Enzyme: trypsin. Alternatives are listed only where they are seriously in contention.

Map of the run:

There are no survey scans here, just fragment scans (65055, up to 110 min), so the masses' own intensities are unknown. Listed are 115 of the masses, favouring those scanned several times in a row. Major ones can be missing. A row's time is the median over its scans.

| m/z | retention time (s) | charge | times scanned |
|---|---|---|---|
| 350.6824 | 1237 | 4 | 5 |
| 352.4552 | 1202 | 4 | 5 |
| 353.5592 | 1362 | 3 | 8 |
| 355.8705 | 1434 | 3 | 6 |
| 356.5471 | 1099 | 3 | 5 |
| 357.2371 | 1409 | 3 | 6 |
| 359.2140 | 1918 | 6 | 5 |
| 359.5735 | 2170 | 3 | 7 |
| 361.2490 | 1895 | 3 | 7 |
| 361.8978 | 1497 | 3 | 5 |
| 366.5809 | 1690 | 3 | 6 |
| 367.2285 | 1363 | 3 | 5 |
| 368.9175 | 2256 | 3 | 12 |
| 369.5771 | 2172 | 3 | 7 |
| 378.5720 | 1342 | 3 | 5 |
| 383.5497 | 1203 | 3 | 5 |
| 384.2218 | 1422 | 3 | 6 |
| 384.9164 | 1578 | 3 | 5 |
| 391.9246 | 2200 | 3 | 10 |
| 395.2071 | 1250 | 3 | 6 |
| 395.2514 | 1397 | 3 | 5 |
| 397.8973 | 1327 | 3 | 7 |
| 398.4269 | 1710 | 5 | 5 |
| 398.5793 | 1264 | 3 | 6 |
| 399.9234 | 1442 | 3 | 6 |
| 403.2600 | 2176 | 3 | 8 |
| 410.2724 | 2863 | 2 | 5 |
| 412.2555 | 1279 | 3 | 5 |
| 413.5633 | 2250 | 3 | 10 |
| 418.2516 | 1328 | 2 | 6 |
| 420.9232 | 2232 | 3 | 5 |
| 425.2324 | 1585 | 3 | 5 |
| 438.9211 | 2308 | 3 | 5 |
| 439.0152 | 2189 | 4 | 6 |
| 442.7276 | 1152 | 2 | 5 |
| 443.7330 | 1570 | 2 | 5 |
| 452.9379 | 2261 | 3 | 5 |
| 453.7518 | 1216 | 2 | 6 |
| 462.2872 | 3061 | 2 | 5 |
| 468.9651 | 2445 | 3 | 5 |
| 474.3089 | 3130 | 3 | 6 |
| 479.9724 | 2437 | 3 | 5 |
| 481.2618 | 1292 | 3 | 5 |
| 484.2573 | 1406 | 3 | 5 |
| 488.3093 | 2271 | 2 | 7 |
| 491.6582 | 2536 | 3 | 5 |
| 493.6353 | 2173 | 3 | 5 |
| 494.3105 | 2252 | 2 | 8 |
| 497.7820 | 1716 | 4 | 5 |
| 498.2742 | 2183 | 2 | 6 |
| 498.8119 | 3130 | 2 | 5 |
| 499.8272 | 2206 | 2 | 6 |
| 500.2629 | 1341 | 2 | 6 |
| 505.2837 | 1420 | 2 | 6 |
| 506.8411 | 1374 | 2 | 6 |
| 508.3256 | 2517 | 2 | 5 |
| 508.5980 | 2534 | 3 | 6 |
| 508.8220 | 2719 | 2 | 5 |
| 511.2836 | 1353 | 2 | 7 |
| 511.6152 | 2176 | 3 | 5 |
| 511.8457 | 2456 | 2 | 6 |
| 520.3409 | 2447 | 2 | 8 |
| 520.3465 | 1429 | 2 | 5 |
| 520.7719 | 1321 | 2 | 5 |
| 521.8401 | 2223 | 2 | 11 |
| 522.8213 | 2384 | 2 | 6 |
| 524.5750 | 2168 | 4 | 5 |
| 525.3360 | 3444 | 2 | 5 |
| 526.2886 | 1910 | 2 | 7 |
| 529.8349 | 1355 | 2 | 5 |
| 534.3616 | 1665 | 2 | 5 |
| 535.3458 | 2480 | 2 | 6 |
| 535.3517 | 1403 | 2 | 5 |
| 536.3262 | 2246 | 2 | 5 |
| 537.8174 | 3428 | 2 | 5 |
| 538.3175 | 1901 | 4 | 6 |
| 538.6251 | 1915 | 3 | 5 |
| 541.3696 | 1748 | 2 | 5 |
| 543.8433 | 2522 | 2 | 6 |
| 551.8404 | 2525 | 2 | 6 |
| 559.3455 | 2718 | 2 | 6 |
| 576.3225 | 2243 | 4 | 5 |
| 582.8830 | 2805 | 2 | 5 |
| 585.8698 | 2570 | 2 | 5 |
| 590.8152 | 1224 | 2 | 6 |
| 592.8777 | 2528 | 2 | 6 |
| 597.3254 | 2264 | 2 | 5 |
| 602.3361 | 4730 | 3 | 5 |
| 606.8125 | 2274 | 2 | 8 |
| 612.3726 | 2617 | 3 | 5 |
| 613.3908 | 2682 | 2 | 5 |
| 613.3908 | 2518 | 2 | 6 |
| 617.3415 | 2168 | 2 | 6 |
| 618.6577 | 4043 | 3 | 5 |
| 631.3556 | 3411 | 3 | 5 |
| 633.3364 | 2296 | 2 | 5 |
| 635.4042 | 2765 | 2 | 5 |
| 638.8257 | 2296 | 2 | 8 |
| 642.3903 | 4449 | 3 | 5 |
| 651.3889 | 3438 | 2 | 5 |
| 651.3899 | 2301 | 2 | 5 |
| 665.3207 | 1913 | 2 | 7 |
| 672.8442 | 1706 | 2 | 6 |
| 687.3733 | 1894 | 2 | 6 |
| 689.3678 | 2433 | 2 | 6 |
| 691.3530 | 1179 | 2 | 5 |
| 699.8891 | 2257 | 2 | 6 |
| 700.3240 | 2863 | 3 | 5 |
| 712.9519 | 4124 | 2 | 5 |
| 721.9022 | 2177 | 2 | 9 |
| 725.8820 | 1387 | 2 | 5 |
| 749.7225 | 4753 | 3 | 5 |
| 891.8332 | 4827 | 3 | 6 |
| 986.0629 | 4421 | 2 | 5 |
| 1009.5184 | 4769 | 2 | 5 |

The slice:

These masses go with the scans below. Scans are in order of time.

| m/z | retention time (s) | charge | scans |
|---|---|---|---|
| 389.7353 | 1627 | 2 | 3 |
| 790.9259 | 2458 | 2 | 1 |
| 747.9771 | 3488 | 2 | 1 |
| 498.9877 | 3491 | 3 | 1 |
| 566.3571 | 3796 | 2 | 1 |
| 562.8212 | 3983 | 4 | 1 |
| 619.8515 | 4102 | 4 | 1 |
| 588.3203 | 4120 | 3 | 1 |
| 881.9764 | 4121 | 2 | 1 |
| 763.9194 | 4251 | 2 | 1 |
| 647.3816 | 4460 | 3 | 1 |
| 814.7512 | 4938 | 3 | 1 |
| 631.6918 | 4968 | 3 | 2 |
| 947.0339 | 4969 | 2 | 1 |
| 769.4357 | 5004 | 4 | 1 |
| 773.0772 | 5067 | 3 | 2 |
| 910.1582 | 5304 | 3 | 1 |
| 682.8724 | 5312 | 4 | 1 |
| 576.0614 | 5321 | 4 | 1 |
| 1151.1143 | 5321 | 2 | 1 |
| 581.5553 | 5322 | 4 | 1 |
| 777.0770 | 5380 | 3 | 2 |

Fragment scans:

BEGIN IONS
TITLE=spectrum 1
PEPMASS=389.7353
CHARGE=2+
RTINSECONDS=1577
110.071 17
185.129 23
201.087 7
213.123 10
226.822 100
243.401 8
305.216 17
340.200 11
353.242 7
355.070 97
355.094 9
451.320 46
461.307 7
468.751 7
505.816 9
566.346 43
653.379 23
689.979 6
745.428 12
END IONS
Best match: none found

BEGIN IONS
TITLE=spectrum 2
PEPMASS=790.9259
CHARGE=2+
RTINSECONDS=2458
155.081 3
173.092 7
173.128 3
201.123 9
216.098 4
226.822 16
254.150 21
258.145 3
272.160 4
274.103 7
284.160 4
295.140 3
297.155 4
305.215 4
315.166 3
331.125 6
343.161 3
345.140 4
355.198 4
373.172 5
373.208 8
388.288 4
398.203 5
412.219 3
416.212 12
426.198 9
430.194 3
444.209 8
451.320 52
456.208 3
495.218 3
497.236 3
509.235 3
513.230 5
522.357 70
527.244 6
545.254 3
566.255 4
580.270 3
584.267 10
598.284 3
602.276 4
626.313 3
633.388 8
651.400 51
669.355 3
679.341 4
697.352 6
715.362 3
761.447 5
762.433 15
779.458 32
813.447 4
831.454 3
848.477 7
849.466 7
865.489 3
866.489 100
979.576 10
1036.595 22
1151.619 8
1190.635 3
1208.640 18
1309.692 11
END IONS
Best match: ATVTGDGLSQEAK(tmtpro) (confident, 99%)
Peak assignments: 155.08 b2-H2O+, 173.09 b2+, 173.13 int. TV-CO, 201.12 int. TV, 216.10 int. SQ, 254.15 b3-H2O+, 258.15 int. VTG, 272.16 b3+, 274.10 int. TGD, 305.22 cleaved tag, 331.13 int. TGDG, 343.16 int. GDGL, 345.14 int. SQE, 355.20 b4-H2O+, 373.17 int. VTGD, 373.21 b4+, 412.22 b5-H2O+, 451.32 y1+, 522.36 y2+, 527.24 b6-H2O+, 545.25 b6+, 584.27 b7-H2O+, 602.28 b7+, 633.39 y3-H2O+, 651.40 y3+, 697.35 b8-H2O+, 715.36 b8+, 761.45 y4-H2O+, 762.43 y4-NH3+, 779.46 y4+, 848.48 y5-H2O+, 849.47 y5-NH3+, 866.49 y5+, 979.58 y6+, 1036.60 y7+, 1151.62 y8+, 1190.64 y9-H2O+, 1208.64 y9+, 1309.69 y10+

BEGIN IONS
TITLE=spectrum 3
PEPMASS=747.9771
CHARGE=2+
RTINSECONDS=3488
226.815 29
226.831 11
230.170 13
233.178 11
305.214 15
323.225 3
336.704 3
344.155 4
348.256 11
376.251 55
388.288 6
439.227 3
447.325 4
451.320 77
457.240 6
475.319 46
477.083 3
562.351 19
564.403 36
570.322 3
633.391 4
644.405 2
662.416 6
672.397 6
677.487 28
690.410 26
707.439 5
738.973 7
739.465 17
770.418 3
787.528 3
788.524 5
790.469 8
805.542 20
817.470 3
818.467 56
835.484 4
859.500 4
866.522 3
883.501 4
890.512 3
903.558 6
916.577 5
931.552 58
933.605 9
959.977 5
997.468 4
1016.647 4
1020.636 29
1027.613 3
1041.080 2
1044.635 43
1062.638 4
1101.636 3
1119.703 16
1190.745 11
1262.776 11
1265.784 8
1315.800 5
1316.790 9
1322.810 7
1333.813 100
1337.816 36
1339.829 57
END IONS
Best match: (tmtpro)-AVSQQLIK(tmtpro) (confident, 99%)
Peak assignments: 305.21 cleaved tag, 344.16 int. SQQ, 348.26 a1+, 376.25 b1+, 447.33 a2+, 451.32 y1+, 457.24 int. SQQL, 475.32 b2+, 562.35 b3+, 564.40 y2+, 662.42 a4+, 672.40 b4-H2O+, 677.49 y3+, 690.41 b4+, 738.97 p-H2O++, 739.47 p-NH3++, 788.52 y4-NH3+, 790.47 a5+, 805.54 y4+, 818.47 b5+, 903.56 a6+, 916.58 y5-NH3+, 931.55 b6+, 933.61 y5+, 1016.65 a7+, 1020.64 y6+, 1027.61 b7-NH3+, 1044.64 b7+, 1119.70 y7+

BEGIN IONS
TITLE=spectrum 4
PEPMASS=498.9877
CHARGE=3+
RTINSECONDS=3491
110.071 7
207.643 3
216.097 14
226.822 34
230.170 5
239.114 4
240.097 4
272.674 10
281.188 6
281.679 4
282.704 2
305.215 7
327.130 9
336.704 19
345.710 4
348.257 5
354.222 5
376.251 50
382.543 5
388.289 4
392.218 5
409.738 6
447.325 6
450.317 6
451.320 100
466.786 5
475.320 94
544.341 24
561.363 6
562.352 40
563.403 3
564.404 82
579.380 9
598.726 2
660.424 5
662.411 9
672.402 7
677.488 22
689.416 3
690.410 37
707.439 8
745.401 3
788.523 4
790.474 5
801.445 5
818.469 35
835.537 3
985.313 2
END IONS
The same neutral mass as scan 3, in a different charge state and at about the same time. The peaks in common include scan 3's b1+, b2+, b3+, b4+, b5+, y1+, y2+ and y3+.
Best match: (tmtpro)-AVSQQLIK(tmtpro) (confident, 99%)
Peak assignments: 216.10 int. SQ, 282.70 y2++, 305.22 cleaved tag, 348.26 a1+, 376.25 b1+, 447.33 a2+, 451.32 y1+, 475.32 b2+, 544.34 b3-H2O+, 562.35 b3+, 564.40 y2+, 662.41 a4+, 672.40 b4-H2O+, 677.49 y3+, 690.41 b4+, 788.52 y4-NH3+, 790.47 a5+, 801.45 b5-NH3+, 818.47 b5+

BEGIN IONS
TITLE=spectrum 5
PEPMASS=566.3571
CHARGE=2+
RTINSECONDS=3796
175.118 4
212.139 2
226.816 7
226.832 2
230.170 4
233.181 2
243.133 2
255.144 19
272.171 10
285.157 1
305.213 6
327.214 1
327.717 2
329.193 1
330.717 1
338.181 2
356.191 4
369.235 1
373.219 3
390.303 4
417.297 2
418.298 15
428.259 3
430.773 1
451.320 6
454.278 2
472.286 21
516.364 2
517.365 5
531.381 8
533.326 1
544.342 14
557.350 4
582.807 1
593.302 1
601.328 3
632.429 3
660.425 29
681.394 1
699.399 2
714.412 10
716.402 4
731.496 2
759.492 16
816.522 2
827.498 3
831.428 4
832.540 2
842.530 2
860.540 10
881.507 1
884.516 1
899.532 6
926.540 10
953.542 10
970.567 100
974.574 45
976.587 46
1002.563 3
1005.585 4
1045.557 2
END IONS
Best match: (tmtpro)-LLEVTPR (confident, 99%)
Peak assignments: 175.12 y1+, 255.14 y2-NH3+, 272.17 y2+, 305.21 cleaved tag, 356.19 y3-NH3+, 373.22 y3+, 390.30 a1+, 418.30 b1+, 454.28 y4-H2O+, 472.29 y4+, 531.38 b2+, 557.35 p-H2O++, 601.33 y5+, 632.43 a3+, 660.43 b3+, 714.41 y6+, 731.50 a4+, 759.49 b4+, 832.54 a5+, 842.53 b5-H2O+, 860.54 b5+

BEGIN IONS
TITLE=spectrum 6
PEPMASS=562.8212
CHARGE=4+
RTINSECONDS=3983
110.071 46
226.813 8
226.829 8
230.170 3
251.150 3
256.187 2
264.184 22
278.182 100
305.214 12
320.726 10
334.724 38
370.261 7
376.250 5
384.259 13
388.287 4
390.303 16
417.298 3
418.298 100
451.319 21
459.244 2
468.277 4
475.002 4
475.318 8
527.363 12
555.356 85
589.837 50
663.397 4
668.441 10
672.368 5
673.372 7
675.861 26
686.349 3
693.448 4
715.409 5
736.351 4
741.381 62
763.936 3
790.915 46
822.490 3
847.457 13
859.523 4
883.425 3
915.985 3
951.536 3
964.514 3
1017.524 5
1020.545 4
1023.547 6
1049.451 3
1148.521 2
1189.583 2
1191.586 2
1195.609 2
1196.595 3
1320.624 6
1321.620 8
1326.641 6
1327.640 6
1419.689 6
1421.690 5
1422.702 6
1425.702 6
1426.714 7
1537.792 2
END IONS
Best match: (tmtpro)-IHLVMGDAREELEK(tmtpro) (confident, 99%)
Peak assignments: 110.07 imm. H, 251.15 int. HL, 278.18 b2++, 305.21 cleaved tag, 334.72 b3++, 384.26 b4++, 390.30 a1+, 418.30 b1+, 451.32 y1+, 527.36 a2+, 555.36 b2+, 589.84 y7++, 668.44 b3+, 675.86 y9++, 693.45 y3+, 741.38 y10++, 790.92 y11++, 822.49 y4+, 847.46 y12++, 915.99 y13++, 951.54 y5+

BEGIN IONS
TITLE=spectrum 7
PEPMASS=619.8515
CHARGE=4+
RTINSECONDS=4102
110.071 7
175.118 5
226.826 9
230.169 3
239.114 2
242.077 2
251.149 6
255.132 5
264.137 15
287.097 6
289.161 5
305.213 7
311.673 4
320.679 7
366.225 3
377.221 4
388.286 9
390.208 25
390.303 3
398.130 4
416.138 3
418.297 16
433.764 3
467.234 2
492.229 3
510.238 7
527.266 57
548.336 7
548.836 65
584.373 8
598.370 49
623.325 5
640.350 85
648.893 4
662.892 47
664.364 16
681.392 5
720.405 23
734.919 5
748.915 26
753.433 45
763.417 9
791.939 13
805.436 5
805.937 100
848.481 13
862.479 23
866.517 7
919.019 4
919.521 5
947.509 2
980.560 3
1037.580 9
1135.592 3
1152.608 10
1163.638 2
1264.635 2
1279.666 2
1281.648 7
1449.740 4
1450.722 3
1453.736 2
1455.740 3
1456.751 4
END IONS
Best match: (tmtpro)-LMDK(tmtpro)VEN(deam)GNIILHTNR (confident, 99%)
Peak assignments: 110.07 imm. H, 175.12 y1+, 239.11 int. HT, 251.15 int. LH, 255.13 y4-H2O++, 264.14 y4++, 287.10 int. N(deam)GN, 289.16 y2+, 305.21 cleaved tag, 311.67 y5-H2O++, 320.68 y5++, 377.22 y6++, 390.21 y3+, 390.30 a1+, 416.14 int. EN(deam)GN, 418.30 b1+, 433.76 y7++, 510.24 y4-NH3+, 527.27 y4+, 548.34 int. DK(tmtpro), 548.84 b4++, 598.37 b5++, 623.33 y5-NH3+, 640.35 y5+, 662.89 b6++, 664.36 b3+, 720.41 b7++, 748.92 b8++, 753.43 y6+, 805.94 b9++, 862.48 b10++, 866.52 y7+, 919.02 b11++, 919.52 b11++ 13C, 980.56 y8+, 1037.58 y9+, 1135.59 y10-NH3+, 1152.61 y10+, 1264.64 y11-NH3+, 1281.65 y11+

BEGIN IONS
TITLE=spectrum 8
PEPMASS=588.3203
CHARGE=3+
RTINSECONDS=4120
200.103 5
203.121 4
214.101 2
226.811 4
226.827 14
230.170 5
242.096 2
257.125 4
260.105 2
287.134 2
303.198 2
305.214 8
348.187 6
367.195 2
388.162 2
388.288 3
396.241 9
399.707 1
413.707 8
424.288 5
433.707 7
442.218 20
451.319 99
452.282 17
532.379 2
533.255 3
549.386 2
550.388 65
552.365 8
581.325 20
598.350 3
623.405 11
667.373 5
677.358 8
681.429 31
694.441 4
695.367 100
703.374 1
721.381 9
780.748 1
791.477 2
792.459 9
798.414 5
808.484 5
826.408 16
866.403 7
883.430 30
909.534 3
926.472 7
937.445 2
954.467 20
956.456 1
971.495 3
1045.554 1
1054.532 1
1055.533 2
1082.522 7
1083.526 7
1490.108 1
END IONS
Best match: (tmtpro)-FENMGAQMVK(tmtpro) (confident, 99%)
Peak assignments: 200.10 int. AQ, 257.13 int. GAQ, 260.11 int. QM, 305.21 cleaved tag, 388.16 int. MGAQ, 424.29 a1+, 451.32 y1+, 452.28 b1+, 532.38 y2-H2O+, 550.39 y2+, 581.33 b2+, 667.37 a3+, 677.36 b3-H2O+, 681.43 y3+, 695.37 b3+, 791.48 y4-H2O+, 792.46 y4-NH3+, 798.41 a4+, 826.41 b4+, 866.40 b5-NH3+, 883.43 b5+, 926.47 a6+, 937.45 b6-NH3+, 954.47 b6+, 1054.53 a7+, 1055.53 a7+ 13C, 1082.52 b7+, 1083.53 b7+ 13C

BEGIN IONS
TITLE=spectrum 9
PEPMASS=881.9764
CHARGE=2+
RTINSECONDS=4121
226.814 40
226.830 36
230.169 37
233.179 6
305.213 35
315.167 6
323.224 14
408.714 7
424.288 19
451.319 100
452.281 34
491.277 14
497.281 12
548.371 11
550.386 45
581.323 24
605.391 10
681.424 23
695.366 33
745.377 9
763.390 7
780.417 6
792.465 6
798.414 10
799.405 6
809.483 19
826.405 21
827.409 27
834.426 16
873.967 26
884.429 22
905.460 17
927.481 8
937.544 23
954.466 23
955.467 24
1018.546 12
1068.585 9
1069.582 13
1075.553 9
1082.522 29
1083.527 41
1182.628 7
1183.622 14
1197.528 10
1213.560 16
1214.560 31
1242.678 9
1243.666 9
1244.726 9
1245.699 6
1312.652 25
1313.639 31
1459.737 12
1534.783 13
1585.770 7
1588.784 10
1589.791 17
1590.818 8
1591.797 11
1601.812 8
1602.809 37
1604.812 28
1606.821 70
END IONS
The same neutral mass as scan 8, in a different charge state and at about the same time. Shared peaks include scan 8's b2+, b3+, b4+, b6+, b7+, y1+, y2+ and y3+.
Best match: (tmtpro)-FENMGAQMVK(tmtpro) (confident, 99%)
Peak assignments: 305.21 cleaved tag, 424.29 a1+, 451.32 y1+, 452.28 b1+, 550.39 y2+, 581.32 b2+, 681.42 y3+, 695.37 b3+, 792.47 y4-NH3+, 798.41 a4+, 809.48 y4+, 826.41 b4+, 937.54 y6+, 954.47 b6+, 955.47 b6+ 13C, 1068.59 y7+, 1082.52 b7+, 1182.63 y8+, 1213.56 b8+

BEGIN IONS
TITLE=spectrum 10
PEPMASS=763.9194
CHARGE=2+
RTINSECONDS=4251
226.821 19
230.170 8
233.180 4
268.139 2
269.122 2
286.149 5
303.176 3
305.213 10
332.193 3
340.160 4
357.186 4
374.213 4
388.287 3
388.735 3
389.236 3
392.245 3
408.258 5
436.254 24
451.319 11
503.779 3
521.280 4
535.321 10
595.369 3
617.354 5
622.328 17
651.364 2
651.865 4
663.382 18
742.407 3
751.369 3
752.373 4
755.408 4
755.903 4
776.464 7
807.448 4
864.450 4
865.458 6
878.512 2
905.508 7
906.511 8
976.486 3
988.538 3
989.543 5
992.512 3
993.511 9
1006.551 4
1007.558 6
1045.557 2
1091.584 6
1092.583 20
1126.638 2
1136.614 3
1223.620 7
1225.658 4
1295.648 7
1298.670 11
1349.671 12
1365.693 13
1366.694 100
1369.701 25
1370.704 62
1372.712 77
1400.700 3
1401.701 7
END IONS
Best match: (tmtpro)-MVQLETFAQR (confident, 99%)
Peak assignments: 286.15 y2-NH3+, 303.18 y2+, 305.21 cleaved tag, 357.19 y3-NH3+, 374.21 y3+, 408.26 a1+, 436.25 b1+, 521.28 y4+, 535.32 b2+, 622.33 y5+, 663.38 b3+, 751.37 y6+, 755.41 p-NH3++, 755.90 p-NH3++ 13C, 776.46 b4+, 864.45 y7+, 905.51 b5+, 988.54 b6-H2O+, 992.51 y8+, 1006.55 b6+, 1091.58 y9+

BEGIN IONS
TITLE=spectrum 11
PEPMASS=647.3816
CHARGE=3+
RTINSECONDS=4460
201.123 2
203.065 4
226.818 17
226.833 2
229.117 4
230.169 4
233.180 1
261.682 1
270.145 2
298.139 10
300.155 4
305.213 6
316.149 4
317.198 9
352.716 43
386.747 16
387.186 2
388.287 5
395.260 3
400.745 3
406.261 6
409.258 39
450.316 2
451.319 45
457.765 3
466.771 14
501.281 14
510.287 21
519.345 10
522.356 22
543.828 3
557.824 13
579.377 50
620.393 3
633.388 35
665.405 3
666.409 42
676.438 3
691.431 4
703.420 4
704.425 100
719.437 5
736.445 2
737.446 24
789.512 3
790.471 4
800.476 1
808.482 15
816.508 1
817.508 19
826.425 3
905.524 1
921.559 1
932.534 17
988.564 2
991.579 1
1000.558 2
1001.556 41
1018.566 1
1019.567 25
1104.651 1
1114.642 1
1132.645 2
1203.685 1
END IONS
Best match: (tmtpro)-TLNAIDSLAASGAK(tmtpro) (confident, 99%)
Peak assignments: 201.12 int. SL, 203.07 int. DS, 229.12 int. ID, 261.68 y2++, 298.14 int. IDS-H2O, 300.16 int. AID, 305.21 cleaved tag, 316.15 int. IDS, 387.19 int. AIDS, 406.26 b1+, 451.32 y1+, 519.35 b2+, 522.36 y2+, 579.38 y3+, 633.39 b3+, 666.41 y4+, 704.43 b4+, 719.44 y5-H2O+, 737.45 y5+, 789.51 a5+, 790.47 y6-H2O+, 800.48 b5-NH3+, 808.48 y6+, 817.51 b5+, 921.56 y7+, 932.53 b6+, 991.58 y8-NH3+, 1001.56 b7-H2O+, 1019.57 b7+, 1104.65 a8+, 1114.64 b8-H2O+, 1132.65 b8+, 1203.69 b9+

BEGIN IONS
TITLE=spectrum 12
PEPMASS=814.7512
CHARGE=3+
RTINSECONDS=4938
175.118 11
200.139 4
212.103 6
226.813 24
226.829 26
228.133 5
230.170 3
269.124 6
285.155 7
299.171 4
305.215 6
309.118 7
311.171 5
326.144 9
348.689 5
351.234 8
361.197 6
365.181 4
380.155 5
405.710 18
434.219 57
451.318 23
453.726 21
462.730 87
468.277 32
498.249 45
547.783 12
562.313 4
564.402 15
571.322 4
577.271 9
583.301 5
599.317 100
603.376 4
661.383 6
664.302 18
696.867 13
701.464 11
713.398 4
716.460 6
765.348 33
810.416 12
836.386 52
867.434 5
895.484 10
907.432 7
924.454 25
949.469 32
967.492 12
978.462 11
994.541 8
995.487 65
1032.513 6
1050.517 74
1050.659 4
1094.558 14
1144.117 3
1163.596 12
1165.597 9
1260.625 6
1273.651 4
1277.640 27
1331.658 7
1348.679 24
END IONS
Best match: (tmtpro)-YMPNGGAVANITLATSESWR (confident, 99%)
Peak assignments: 175.12 y1+, 200.14 int. NI-CO, 212.10 int. PN, 228.13 int. NI, 269.12 int. PNG, 285.16 int. VAN, 299.17 int. ANI, 305.22 cleaved tag, 326.14 int. PNGG, 361.20 y2+, 468.28 b1+, 571.32 a2+, 577.27 y4+, 599.32 b2+, 664.30 y5+, 765.35 y6+, 810.42 b4+, 836.39 y7+, 867.43 b5+, 907.43 b6-NH3+, 924.45 b6+, 949.47 y8+, 967.49 a7+, 978.46 b7-NH3+, 995.49 b7+, 1032.51 y9-H2O+, 1050.52 y9+, 1094.56 b8+, 1163.60 y10+, 1165.60 b9+, 1260.63 y11-NH3+, 1277.64 y11+, 1331.66 y12-NH3+, 1348.68 y12+

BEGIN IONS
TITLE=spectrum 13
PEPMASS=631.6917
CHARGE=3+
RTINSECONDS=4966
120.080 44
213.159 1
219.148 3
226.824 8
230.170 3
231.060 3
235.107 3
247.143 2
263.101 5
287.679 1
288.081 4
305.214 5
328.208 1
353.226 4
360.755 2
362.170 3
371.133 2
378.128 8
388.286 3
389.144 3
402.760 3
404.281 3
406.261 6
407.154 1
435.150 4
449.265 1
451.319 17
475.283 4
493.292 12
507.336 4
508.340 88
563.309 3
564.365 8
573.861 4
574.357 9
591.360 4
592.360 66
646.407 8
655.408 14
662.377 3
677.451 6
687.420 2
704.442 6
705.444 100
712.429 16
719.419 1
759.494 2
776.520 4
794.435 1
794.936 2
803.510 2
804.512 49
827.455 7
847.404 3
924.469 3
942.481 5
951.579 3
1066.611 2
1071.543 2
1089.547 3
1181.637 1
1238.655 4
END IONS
Best match: (tmtpro)-TSVLVFDDGFGK(tmtpro) (confident, 99%)
Peak assignments: 120.08 imm. F, 213.16 int. VL, 219.15 int. VF-CO, 231.06 int. DD, 235.11 int. FD-CO, 247.14 int. VF, 263.10 int. FD, 288.08 int. DDG, 305.21 cleaved tag, 328.21 y3++, 362.17 int. VFD, 378.13 int. FDD, 406.26 b1+, 435.15 int. FDDG, 451.32 y1+, 475.28 b2-H2O+, 493.29 b2+, 508.34 y2+, 564.37 a3+, 592.36 b3+, 655.41 y3+, 677.45 a4+, 705.44 b4+, 712.43 y4+, 776.52 a5+, 804.51 b5+, 827.46 y5+, 924.47 y6-H2O+, 942.48 y6+, 951.58 b6+, 1066.61 b7+, 1071.54 y7-H2O+, 1089.55 y7+, 1181.64 b8+, 1238.66 b9+

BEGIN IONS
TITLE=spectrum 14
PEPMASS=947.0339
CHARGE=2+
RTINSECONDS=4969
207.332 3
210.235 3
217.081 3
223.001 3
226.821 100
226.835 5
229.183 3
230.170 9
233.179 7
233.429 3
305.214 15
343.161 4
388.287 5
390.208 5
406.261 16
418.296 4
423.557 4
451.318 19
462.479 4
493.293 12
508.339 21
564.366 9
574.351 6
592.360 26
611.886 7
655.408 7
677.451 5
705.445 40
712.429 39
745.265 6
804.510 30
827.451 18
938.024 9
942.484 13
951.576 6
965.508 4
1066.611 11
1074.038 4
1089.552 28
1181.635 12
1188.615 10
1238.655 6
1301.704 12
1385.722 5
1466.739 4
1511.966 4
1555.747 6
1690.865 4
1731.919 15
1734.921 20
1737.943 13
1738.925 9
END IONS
The same neutral mass as scan 13, at another charge and at about the same time. Recurring here: that scan's b9+, y1+, y2+, y3+, y4+, y5+, y6+ and y7+.
Best match: (tmtpro)-TSVLVFDDGFGK(tmtpro) (confident, 99%)
Peak assignments: 305.21 cleaved tag, 406.26 b1+, 451.32 y1+, 493.29 b2+, 508.34 y2+, 564.37 a3+, 574.35 b3-H2O+, 592.36 b3+, 655.41 y3+, 677.45 a4+, 705.45 b4+, 712.43 y4+, 804.51 b5+, 827.45 y5+, 938.02 p-H2O++, 942.48 y6+, 951.58 b6+, 1066.61 b7+, 1089.55 y7+, 1181.64 b8+, 1188.62 y8+, 1238.66 b9+, 1301.70 y9+, 1385.72 b10+

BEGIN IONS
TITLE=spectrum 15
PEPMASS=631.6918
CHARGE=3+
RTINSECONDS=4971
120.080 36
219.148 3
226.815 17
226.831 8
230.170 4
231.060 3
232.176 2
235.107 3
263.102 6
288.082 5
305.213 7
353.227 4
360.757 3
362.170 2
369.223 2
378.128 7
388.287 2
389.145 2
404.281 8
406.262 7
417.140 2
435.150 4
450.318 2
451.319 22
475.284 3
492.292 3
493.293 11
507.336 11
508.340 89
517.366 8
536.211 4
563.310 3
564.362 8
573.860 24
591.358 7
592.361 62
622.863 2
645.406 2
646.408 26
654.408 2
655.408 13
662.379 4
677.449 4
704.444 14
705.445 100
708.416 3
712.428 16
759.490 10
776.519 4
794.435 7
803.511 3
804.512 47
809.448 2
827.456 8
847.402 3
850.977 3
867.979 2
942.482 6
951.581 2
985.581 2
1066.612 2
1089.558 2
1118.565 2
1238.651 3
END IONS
Same precursor as scan 13 and at about the same time. Recurring here: that scan's b9+, y1+, y2+, y3+, y4+, y5+, y6+ and y7+.
Best match: (tmtpro)-TSVLVFDDGFGK(tmtpro) (confident, 99%)
Peak assignments: 120.08 imm. F, 231.06 int. DD, 235.11 int. FD-CO, 263.10 int. FD, 288.08 int. DDG, 305.21 cleaved tag, 362.17 int. VFD, 378.13 int. FDD, 406.26 b1+, 435.15 int. FDDG, 451.32 y1+, 475.28 b2-H2O+, 493.29 b2+, 508.34 y2+, 564.36 a3+, 592.36 b3+, 655.41 y3+, 677.45 a4+, 705.45 b4+, 712.43 y4+, 776.52 a5+, 804.51 b5+, 809.45 y5-H2O+, 827.46 y5+, 942.48 y6+, 951.58 b6+, 1066.61 b7+, 1089.56 y7+, 1238.65 b9+

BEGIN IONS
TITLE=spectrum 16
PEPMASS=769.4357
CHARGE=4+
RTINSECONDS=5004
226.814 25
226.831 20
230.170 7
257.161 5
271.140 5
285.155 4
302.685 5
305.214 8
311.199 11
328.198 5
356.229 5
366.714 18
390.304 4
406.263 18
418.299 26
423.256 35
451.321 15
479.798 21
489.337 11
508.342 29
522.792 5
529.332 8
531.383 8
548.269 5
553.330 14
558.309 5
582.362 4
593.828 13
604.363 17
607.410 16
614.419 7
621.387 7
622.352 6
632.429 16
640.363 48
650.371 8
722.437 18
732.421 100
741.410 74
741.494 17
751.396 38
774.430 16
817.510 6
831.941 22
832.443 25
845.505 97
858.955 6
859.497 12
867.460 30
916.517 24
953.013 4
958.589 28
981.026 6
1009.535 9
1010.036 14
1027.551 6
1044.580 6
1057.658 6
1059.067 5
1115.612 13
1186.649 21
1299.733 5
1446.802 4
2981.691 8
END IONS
Best match: (tmtpro)-IADQLIVGGGIAN(deam)TFIAAQGHDVGK(tmtpro) (confident, 99%)
Peak assignments: 271.14 int. AAQ, 285.16 int. GGGI, 305.21 cleaved tag, 390.30 a1+, 418.30 b1+, 451.32 y1+, 489.34 b2+, 508.34 y2+, 522.79 y7++, 558.31 y8++, 593.83 y9++, 604.36 b3+, 607.41 y3+, 650.37 y10++, 722.44 y4+, 732.42 b4+, 774.43 y12++, 817.51 a5+, 831.94 y13++, 832.44 y13++ 13C, 845.51 b5+, 858.96 y14-NH3++, 859.50 y5+, 867.46 y14++, 916.52 y6+, 958.59 b6+, 981.03 y17++, 1009.54 y18++, 1010.04 y18++ 13C, 1027.55 y7-NH3+, 1044.58 y7+, 1057.66 b7+, 1059.07 y19++, 1115.61 y8+, 1186.65 y9+, 1299.73 y10+, 1446.80 y11+

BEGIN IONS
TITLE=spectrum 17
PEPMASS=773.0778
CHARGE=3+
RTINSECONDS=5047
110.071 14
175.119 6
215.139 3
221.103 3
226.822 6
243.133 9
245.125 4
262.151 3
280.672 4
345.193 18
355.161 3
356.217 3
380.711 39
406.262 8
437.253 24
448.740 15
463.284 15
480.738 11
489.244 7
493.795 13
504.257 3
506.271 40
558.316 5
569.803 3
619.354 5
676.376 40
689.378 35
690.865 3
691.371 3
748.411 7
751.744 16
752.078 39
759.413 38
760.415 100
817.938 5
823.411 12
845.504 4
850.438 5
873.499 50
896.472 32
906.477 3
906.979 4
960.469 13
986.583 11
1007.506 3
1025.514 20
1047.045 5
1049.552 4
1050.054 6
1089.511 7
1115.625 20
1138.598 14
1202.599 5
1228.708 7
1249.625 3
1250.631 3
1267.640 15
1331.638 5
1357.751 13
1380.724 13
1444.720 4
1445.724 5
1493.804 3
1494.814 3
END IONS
Best match: (tmtpro)-TGPEAILELEHM(ox)GLPFSR (confident, 99%)
Peak assignments: 110.07 imm. H, 175.12 y1+, 215.14 int. LE-CO, 243.13 int. LE, 245.13 y2-NH3+, 262.15 y2+, 355.16 int. GPEA, 356.22 int. ILE, 406.26 b1+, 448.74 y8-CH4SO++, 463.28 b2+, 480.74 y8++, 489.24 y4-NH3+, 506.27 y4+, 619.35 y5+, 676.38 y6+, 689.38 b4+, 751.74 p-CH4SO+++, 752.08 p-CH4SO+++ 13C, 759.41 y7-CH4SO+, 760.42 b5+, 823.41 y7+, 845.50 a6+, 873.50 b6+, 896.47 y8-CH4SO+, 906.48 b14++, 906.98 b14++ 13C, 960.47 y8+, 986.58 b7+, 1025.51 y9-CH4SO+, 1089.51 y9+, 1115.63 b8+, 1138.60 y10-CH4SO+, 1202.60 y10+, 1228.71 b9+, 1267.64 y11-CH4SO+, 1331.64 y11+, 1357.75 b10+, 1380.72 y12-CH4SO+, 1444.72 y12+, 1445.72 y12+ 13C, 1493.80 y13-CH4SO+, 1494.81 b11+

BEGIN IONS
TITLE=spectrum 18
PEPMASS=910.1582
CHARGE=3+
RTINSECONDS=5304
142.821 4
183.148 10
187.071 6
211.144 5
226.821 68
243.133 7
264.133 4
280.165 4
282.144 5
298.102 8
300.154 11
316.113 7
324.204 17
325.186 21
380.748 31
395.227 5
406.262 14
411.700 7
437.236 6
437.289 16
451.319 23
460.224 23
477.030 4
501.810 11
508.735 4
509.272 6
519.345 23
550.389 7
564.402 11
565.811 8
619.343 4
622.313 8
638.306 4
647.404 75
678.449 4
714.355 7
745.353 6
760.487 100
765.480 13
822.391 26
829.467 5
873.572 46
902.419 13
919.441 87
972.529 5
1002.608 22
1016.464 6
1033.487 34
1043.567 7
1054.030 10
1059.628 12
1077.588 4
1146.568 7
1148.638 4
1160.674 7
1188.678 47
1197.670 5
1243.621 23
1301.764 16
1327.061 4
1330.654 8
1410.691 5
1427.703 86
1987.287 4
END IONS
Best match: (tmtpro)-TIQLLEGELPSPINPPSGC(cam)VFR (confident, 99%)
Peak assignments: 183.15 int. LP-CO, 187.07 int. EG, 211.14 int. LP, 243.13 int. LE, 264.13 int. PSP-H2O, 282.14 int. PSP, 298.10 int. EGE-H2O, 300.15 int. LEG, 316.11 int. EGE, 325.19 int. PIN, 395.23 int. LPSP, 406.26 b1+, 411.70 y7++, 460.22 y8++, 508.74 y9-NH3++, 509.27 int. PSPIN, 519.35 b2+, 622.31 y11++, 638.31 y5+, 647.40 b3+, 714.36 y13++, 760.49 b4+, 822.39 y7+, 873.57 b5+, 902.42 y8-NH3+, 919.44 y8+, 1002.61 b6+, 1016.46 y9-NH3+, 1033.49 y9+, 1059.63 b7+, 1146.57 y10+, 1160.67 a8+, 1188.68 b8+, 1243.62 y11+, 1301.76 b9+, 1330.65 y12+, 1410.69 y13-NH3+, 1427.70 y13+

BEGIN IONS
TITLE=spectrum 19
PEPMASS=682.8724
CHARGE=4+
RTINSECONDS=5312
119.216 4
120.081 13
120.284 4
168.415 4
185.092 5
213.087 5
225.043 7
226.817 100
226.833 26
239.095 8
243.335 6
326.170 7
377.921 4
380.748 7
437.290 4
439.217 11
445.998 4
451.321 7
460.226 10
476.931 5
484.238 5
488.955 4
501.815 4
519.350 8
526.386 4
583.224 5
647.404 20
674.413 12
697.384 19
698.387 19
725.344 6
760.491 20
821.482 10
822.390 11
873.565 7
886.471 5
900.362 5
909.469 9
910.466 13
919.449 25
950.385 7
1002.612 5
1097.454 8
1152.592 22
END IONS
The same neutral mass as scan 18, in a different charge state and at about the same time. Shared peaks include that scan's b2+, b3+, b4+, b5+, b6+, y7+, y8+ and y8++.
Best match: (tmtpro)-TIQLLEGELPSPINPPSGC(cam)VFR (fairly confident, 90%)
Peak assignments: 120.08 imm. F, 460.23 y8++, 519.35 b2+, 647.40 b3+, 725.34 y6+, 760.49 b4+, 822.39 y7+, 873.57 b5+, 919.45 y8+, 1002.61 b6+

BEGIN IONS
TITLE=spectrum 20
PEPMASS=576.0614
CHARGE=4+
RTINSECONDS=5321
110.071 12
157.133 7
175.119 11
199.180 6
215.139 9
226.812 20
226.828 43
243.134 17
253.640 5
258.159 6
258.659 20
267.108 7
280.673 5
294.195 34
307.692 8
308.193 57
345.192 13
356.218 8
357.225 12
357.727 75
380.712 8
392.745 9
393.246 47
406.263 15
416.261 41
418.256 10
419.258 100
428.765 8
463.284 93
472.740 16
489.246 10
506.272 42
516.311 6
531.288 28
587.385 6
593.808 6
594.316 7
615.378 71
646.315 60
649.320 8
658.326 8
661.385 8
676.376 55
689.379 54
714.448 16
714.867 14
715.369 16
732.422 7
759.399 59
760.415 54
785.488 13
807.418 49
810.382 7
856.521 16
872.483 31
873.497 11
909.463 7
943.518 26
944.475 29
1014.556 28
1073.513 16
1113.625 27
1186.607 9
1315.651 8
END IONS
Compared with scan 17, this peptide measures about 16.00 Da lighter. Recurring here: scan 17's b1+, b2+, b4+, b5+, b6+, y1+, y4+ and y6+. Moved by the same mass, divided by the ion's charge: that scan's y7+ to 807.42, y8+ to 944.48, y8++ to 472.74, y9+ to 1073.51, y10+ to 1186.61.
Best match: (tmtpro)-TGPEAILELEHMGLPFSR (confident, 99%)
Peak assignments: 110.07 imm. H, 175.12 y1+, 253.64 y4++, 356.22 int. ILE, 406.26 b1+, 463.28 b2+, 472.74 y8++, 489.25 y4-NH3+, 506.27 y4+, 593.81 y10++, 649.32 y11-H2O++, 658.33 y11++, 661.39 a4+, 676.38 y6+, 689.38 b4+, 714.87 y12++, 715.37 y12++ 13C, 732.42 a5+, 760.42 b5+, 807.42 y7+, 873.50 b6+, 944.48 y8+, 1073.51 y9+, 1186.61 y10+, 1315.65 y11+
Probable second peptide in the scan: (tmtpro)-NPVVAALLDDGLAR, 3+, precursor 576.67. Ions: 416.26 y4+, 516.31 b2+, 531.29 y5+, 615.38 b3+, 646.32 y6+, 714.45 b4+, 759.40 y7+, 785.49 b5+, 856.52 b6+, 872.48 y8+, 943.52 y9+, 1014.56 y10+, 1113.63 y11+

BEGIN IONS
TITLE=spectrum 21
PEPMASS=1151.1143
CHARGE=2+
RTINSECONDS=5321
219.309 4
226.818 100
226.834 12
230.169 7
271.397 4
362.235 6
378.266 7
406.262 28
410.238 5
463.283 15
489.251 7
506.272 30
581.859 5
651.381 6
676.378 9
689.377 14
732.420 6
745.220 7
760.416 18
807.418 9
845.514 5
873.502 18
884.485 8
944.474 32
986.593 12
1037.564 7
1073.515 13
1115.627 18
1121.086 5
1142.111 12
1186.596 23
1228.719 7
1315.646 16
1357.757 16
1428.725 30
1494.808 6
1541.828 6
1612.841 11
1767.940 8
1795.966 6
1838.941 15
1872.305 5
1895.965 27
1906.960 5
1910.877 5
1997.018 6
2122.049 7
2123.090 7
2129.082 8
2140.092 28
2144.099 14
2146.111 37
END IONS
Same neutral mass as scan 20, at another charge and at about the same time. Recurring here: that scan's b6+, y4+, y6+, y7+, y8+, y9+, y10+ and y11+.
Best match: (tmtpro)-TGPEAILELEHMGLPFSR (confident, 99%)
Peak assignments: 378.27 a1+, 406.26 b1+, 463.28 b2+, 489.25 y4-NH3+, 506.27 y4+, 676.38 y6+, 689.38 b4+, 732.42 a5+, 760.42 b5+, 807.42 y7+, 873.50 b6+, 944.47 y8+, 986.59 b7+, 1073.52 y9+, 1115.63 b8+, 1142.11 p-H2O++, 1186.60 y10+, 1228.72 b9+, 1315.65 y11+, 1357.76 b10+, 1428.73 y12+, 1494.81 b11+, 1541.83 y13+, 1612.84 y14+, 1795.97 b14+, 1838.94 y16+, 1895.97 y17+

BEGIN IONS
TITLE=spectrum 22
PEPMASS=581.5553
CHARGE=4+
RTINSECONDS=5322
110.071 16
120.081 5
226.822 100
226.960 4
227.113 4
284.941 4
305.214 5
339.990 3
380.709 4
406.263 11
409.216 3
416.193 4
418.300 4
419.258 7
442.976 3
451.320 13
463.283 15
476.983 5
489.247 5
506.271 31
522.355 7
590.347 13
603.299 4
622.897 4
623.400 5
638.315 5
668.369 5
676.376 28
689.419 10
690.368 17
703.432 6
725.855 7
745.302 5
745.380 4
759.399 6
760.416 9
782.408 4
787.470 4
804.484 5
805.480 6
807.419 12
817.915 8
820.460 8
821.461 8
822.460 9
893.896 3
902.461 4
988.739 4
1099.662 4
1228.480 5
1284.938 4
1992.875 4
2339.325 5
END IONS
Against scan 20, this peptide measures about 21.98 Da heavier. The peaks in common include that scan's b1+, b2+, b5+, y4+, y6+ and y7+. Shifted by that mass, divided by the ion's charge: scan 20's y12++ to 725.86.
Best match: (tmtpro)-TGPEAILELEHMGLPFSR with a sodium ion in place of a proton (+21.982 Da) (unlocalised) (fairly confident, 90%)
Peak assignments: 110.07 imm. H, 120.08 imm. F, 305.21 cleaved tag, 406.26 b1+, 409.22 y3+, 463.28 b2+, 489.25 y4-NH3+, 506.27 y4+, 676.38 y6+, 725.86 y12++, 760.42 b5+, 782.41 y13++, 807.42 y7+, 817.92 y14++

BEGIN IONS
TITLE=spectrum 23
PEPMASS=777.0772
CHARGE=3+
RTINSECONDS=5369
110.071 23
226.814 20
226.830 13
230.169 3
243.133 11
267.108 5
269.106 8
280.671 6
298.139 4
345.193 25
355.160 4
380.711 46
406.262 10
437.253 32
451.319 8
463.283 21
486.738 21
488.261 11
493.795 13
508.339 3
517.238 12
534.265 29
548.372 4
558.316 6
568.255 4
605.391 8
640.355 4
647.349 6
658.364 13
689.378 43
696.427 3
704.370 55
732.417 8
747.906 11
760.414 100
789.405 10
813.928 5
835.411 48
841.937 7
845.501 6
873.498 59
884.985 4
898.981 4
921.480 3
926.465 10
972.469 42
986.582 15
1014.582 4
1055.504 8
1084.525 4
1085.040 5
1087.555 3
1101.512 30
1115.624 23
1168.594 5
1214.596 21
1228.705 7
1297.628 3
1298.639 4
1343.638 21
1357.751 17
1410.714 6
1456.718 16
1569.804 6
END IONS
Compared with scan 20, the neutral mass is about 27.99 Da heavier. Recurring here: scan 20's b1+, b2+, b4+, b5+ and b6+. Moved by the same mass, divided by the ion's charge: scan 20's y4+ to 534.27, y6+ to 704.37, y7+ to 835.41, y8+ to 972.47, y8++ to 486.74.
Best match: (tmtpro)-TGPEAILELEHMGLPFS(fo)R (fairly confident, 85%)
Peak assignments: 110.07 imm. H, 243.13 int. LE, 267.11 int. EH, 269.11 int. HM, 298.14 int. PEA, 355.16 int. GPEA, 406.26 b1+, 463.28 b2+, 486.74 y8++, 517.24 y4-NH3+, 534.27 y4+, 647.35 y5+, 689.38 b4+, 704.37 y6+, 732.42 a5+, 747.91 b11++, 760.41 b5+, 835.41 y7+, 841.94 b13++, 845.50 a6+, 873.50 b6+, 972.47 y8+, 986.58 b7+, 1101.51 y9+, 1115.62 b8+, 1214.60 y10+, 1228.71 b9+, 1343.64 y11+, 1357.75 b10+, 1456.72 y12+, 1569.80 y13+

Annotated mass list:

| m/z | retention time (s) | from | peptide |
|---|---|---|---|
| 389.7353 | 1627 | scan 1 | unassigned |
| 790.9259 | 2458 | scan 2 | ATVTGDGLSQEAK(tmtpro) |
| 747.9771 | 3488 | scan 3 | (tmtpro)-AVSQQLIK(tmtpro) |
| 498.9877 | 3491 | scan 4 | (tmtpro)-AVSQQLIK(tmtpro) |
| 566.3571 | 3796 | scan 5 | (tmtpro)-LLEVTPR |
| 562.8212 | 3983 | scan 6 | (tmtpro)-IHLVMGDAREELEK(tmtpro) |
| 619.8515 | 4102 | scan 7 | (tmtpro)-LMDK(tmtpro)VEN(deam)GNIILHTNR |
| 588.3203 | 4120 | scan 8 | (tmtpro)-FENMGAQMVK(tmtpro) |
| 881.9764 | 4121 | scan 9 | (tmtpro)-FENMGAQMVK(tmtpro) |
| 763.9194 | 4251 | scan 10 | (tmtpro)-MVQLETFAQR |
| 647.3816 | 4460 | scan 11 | (tmtpro)-TLNAIDSLAASGAK(tmtpro) |
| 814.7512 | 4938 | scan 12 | (tmtpro)-YMPNGGAVANITLATSESWR |
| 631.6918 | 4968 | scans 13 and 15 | (tmtpro)-TSVLVFDDGFGK(tmtpro) |
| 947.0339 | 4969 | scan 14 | (tmtpro)-TSVLVFDDGFGK(tmtpro) |
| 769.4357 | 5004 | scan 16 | (tmtpro)-IADQLIVGGGIAN(deam)TFIAAQGHDVGK(tmtpro) |
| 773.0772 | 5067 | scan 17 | (tmtpro)-TGPEAILELEHM(ox)GLPFSR |
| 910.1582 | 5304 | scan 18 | (tmtpro)-TIQLLEGELPSPINPPSGC(cam)VFR |
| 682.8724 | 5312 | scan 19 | (tmtpro)-TIQLLEGELPSPINPPSGC(cam)VFR |
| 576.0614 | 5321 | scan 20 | (tmtpro)-TGPEAILELEHMGLPFSR |
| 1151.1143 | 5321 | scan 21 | (tmtpro)-TGPEAILELEHMGLPFSR |
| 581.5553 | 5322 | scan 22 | (tmtpro)-TGPEAILELEHMGLPFSR + a sodium ion in place of a proton (+21.982 Da) (site open) |
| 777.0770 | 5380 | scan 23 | (tmtpro)-TGPEAILELEHMGLPFS(fo)R |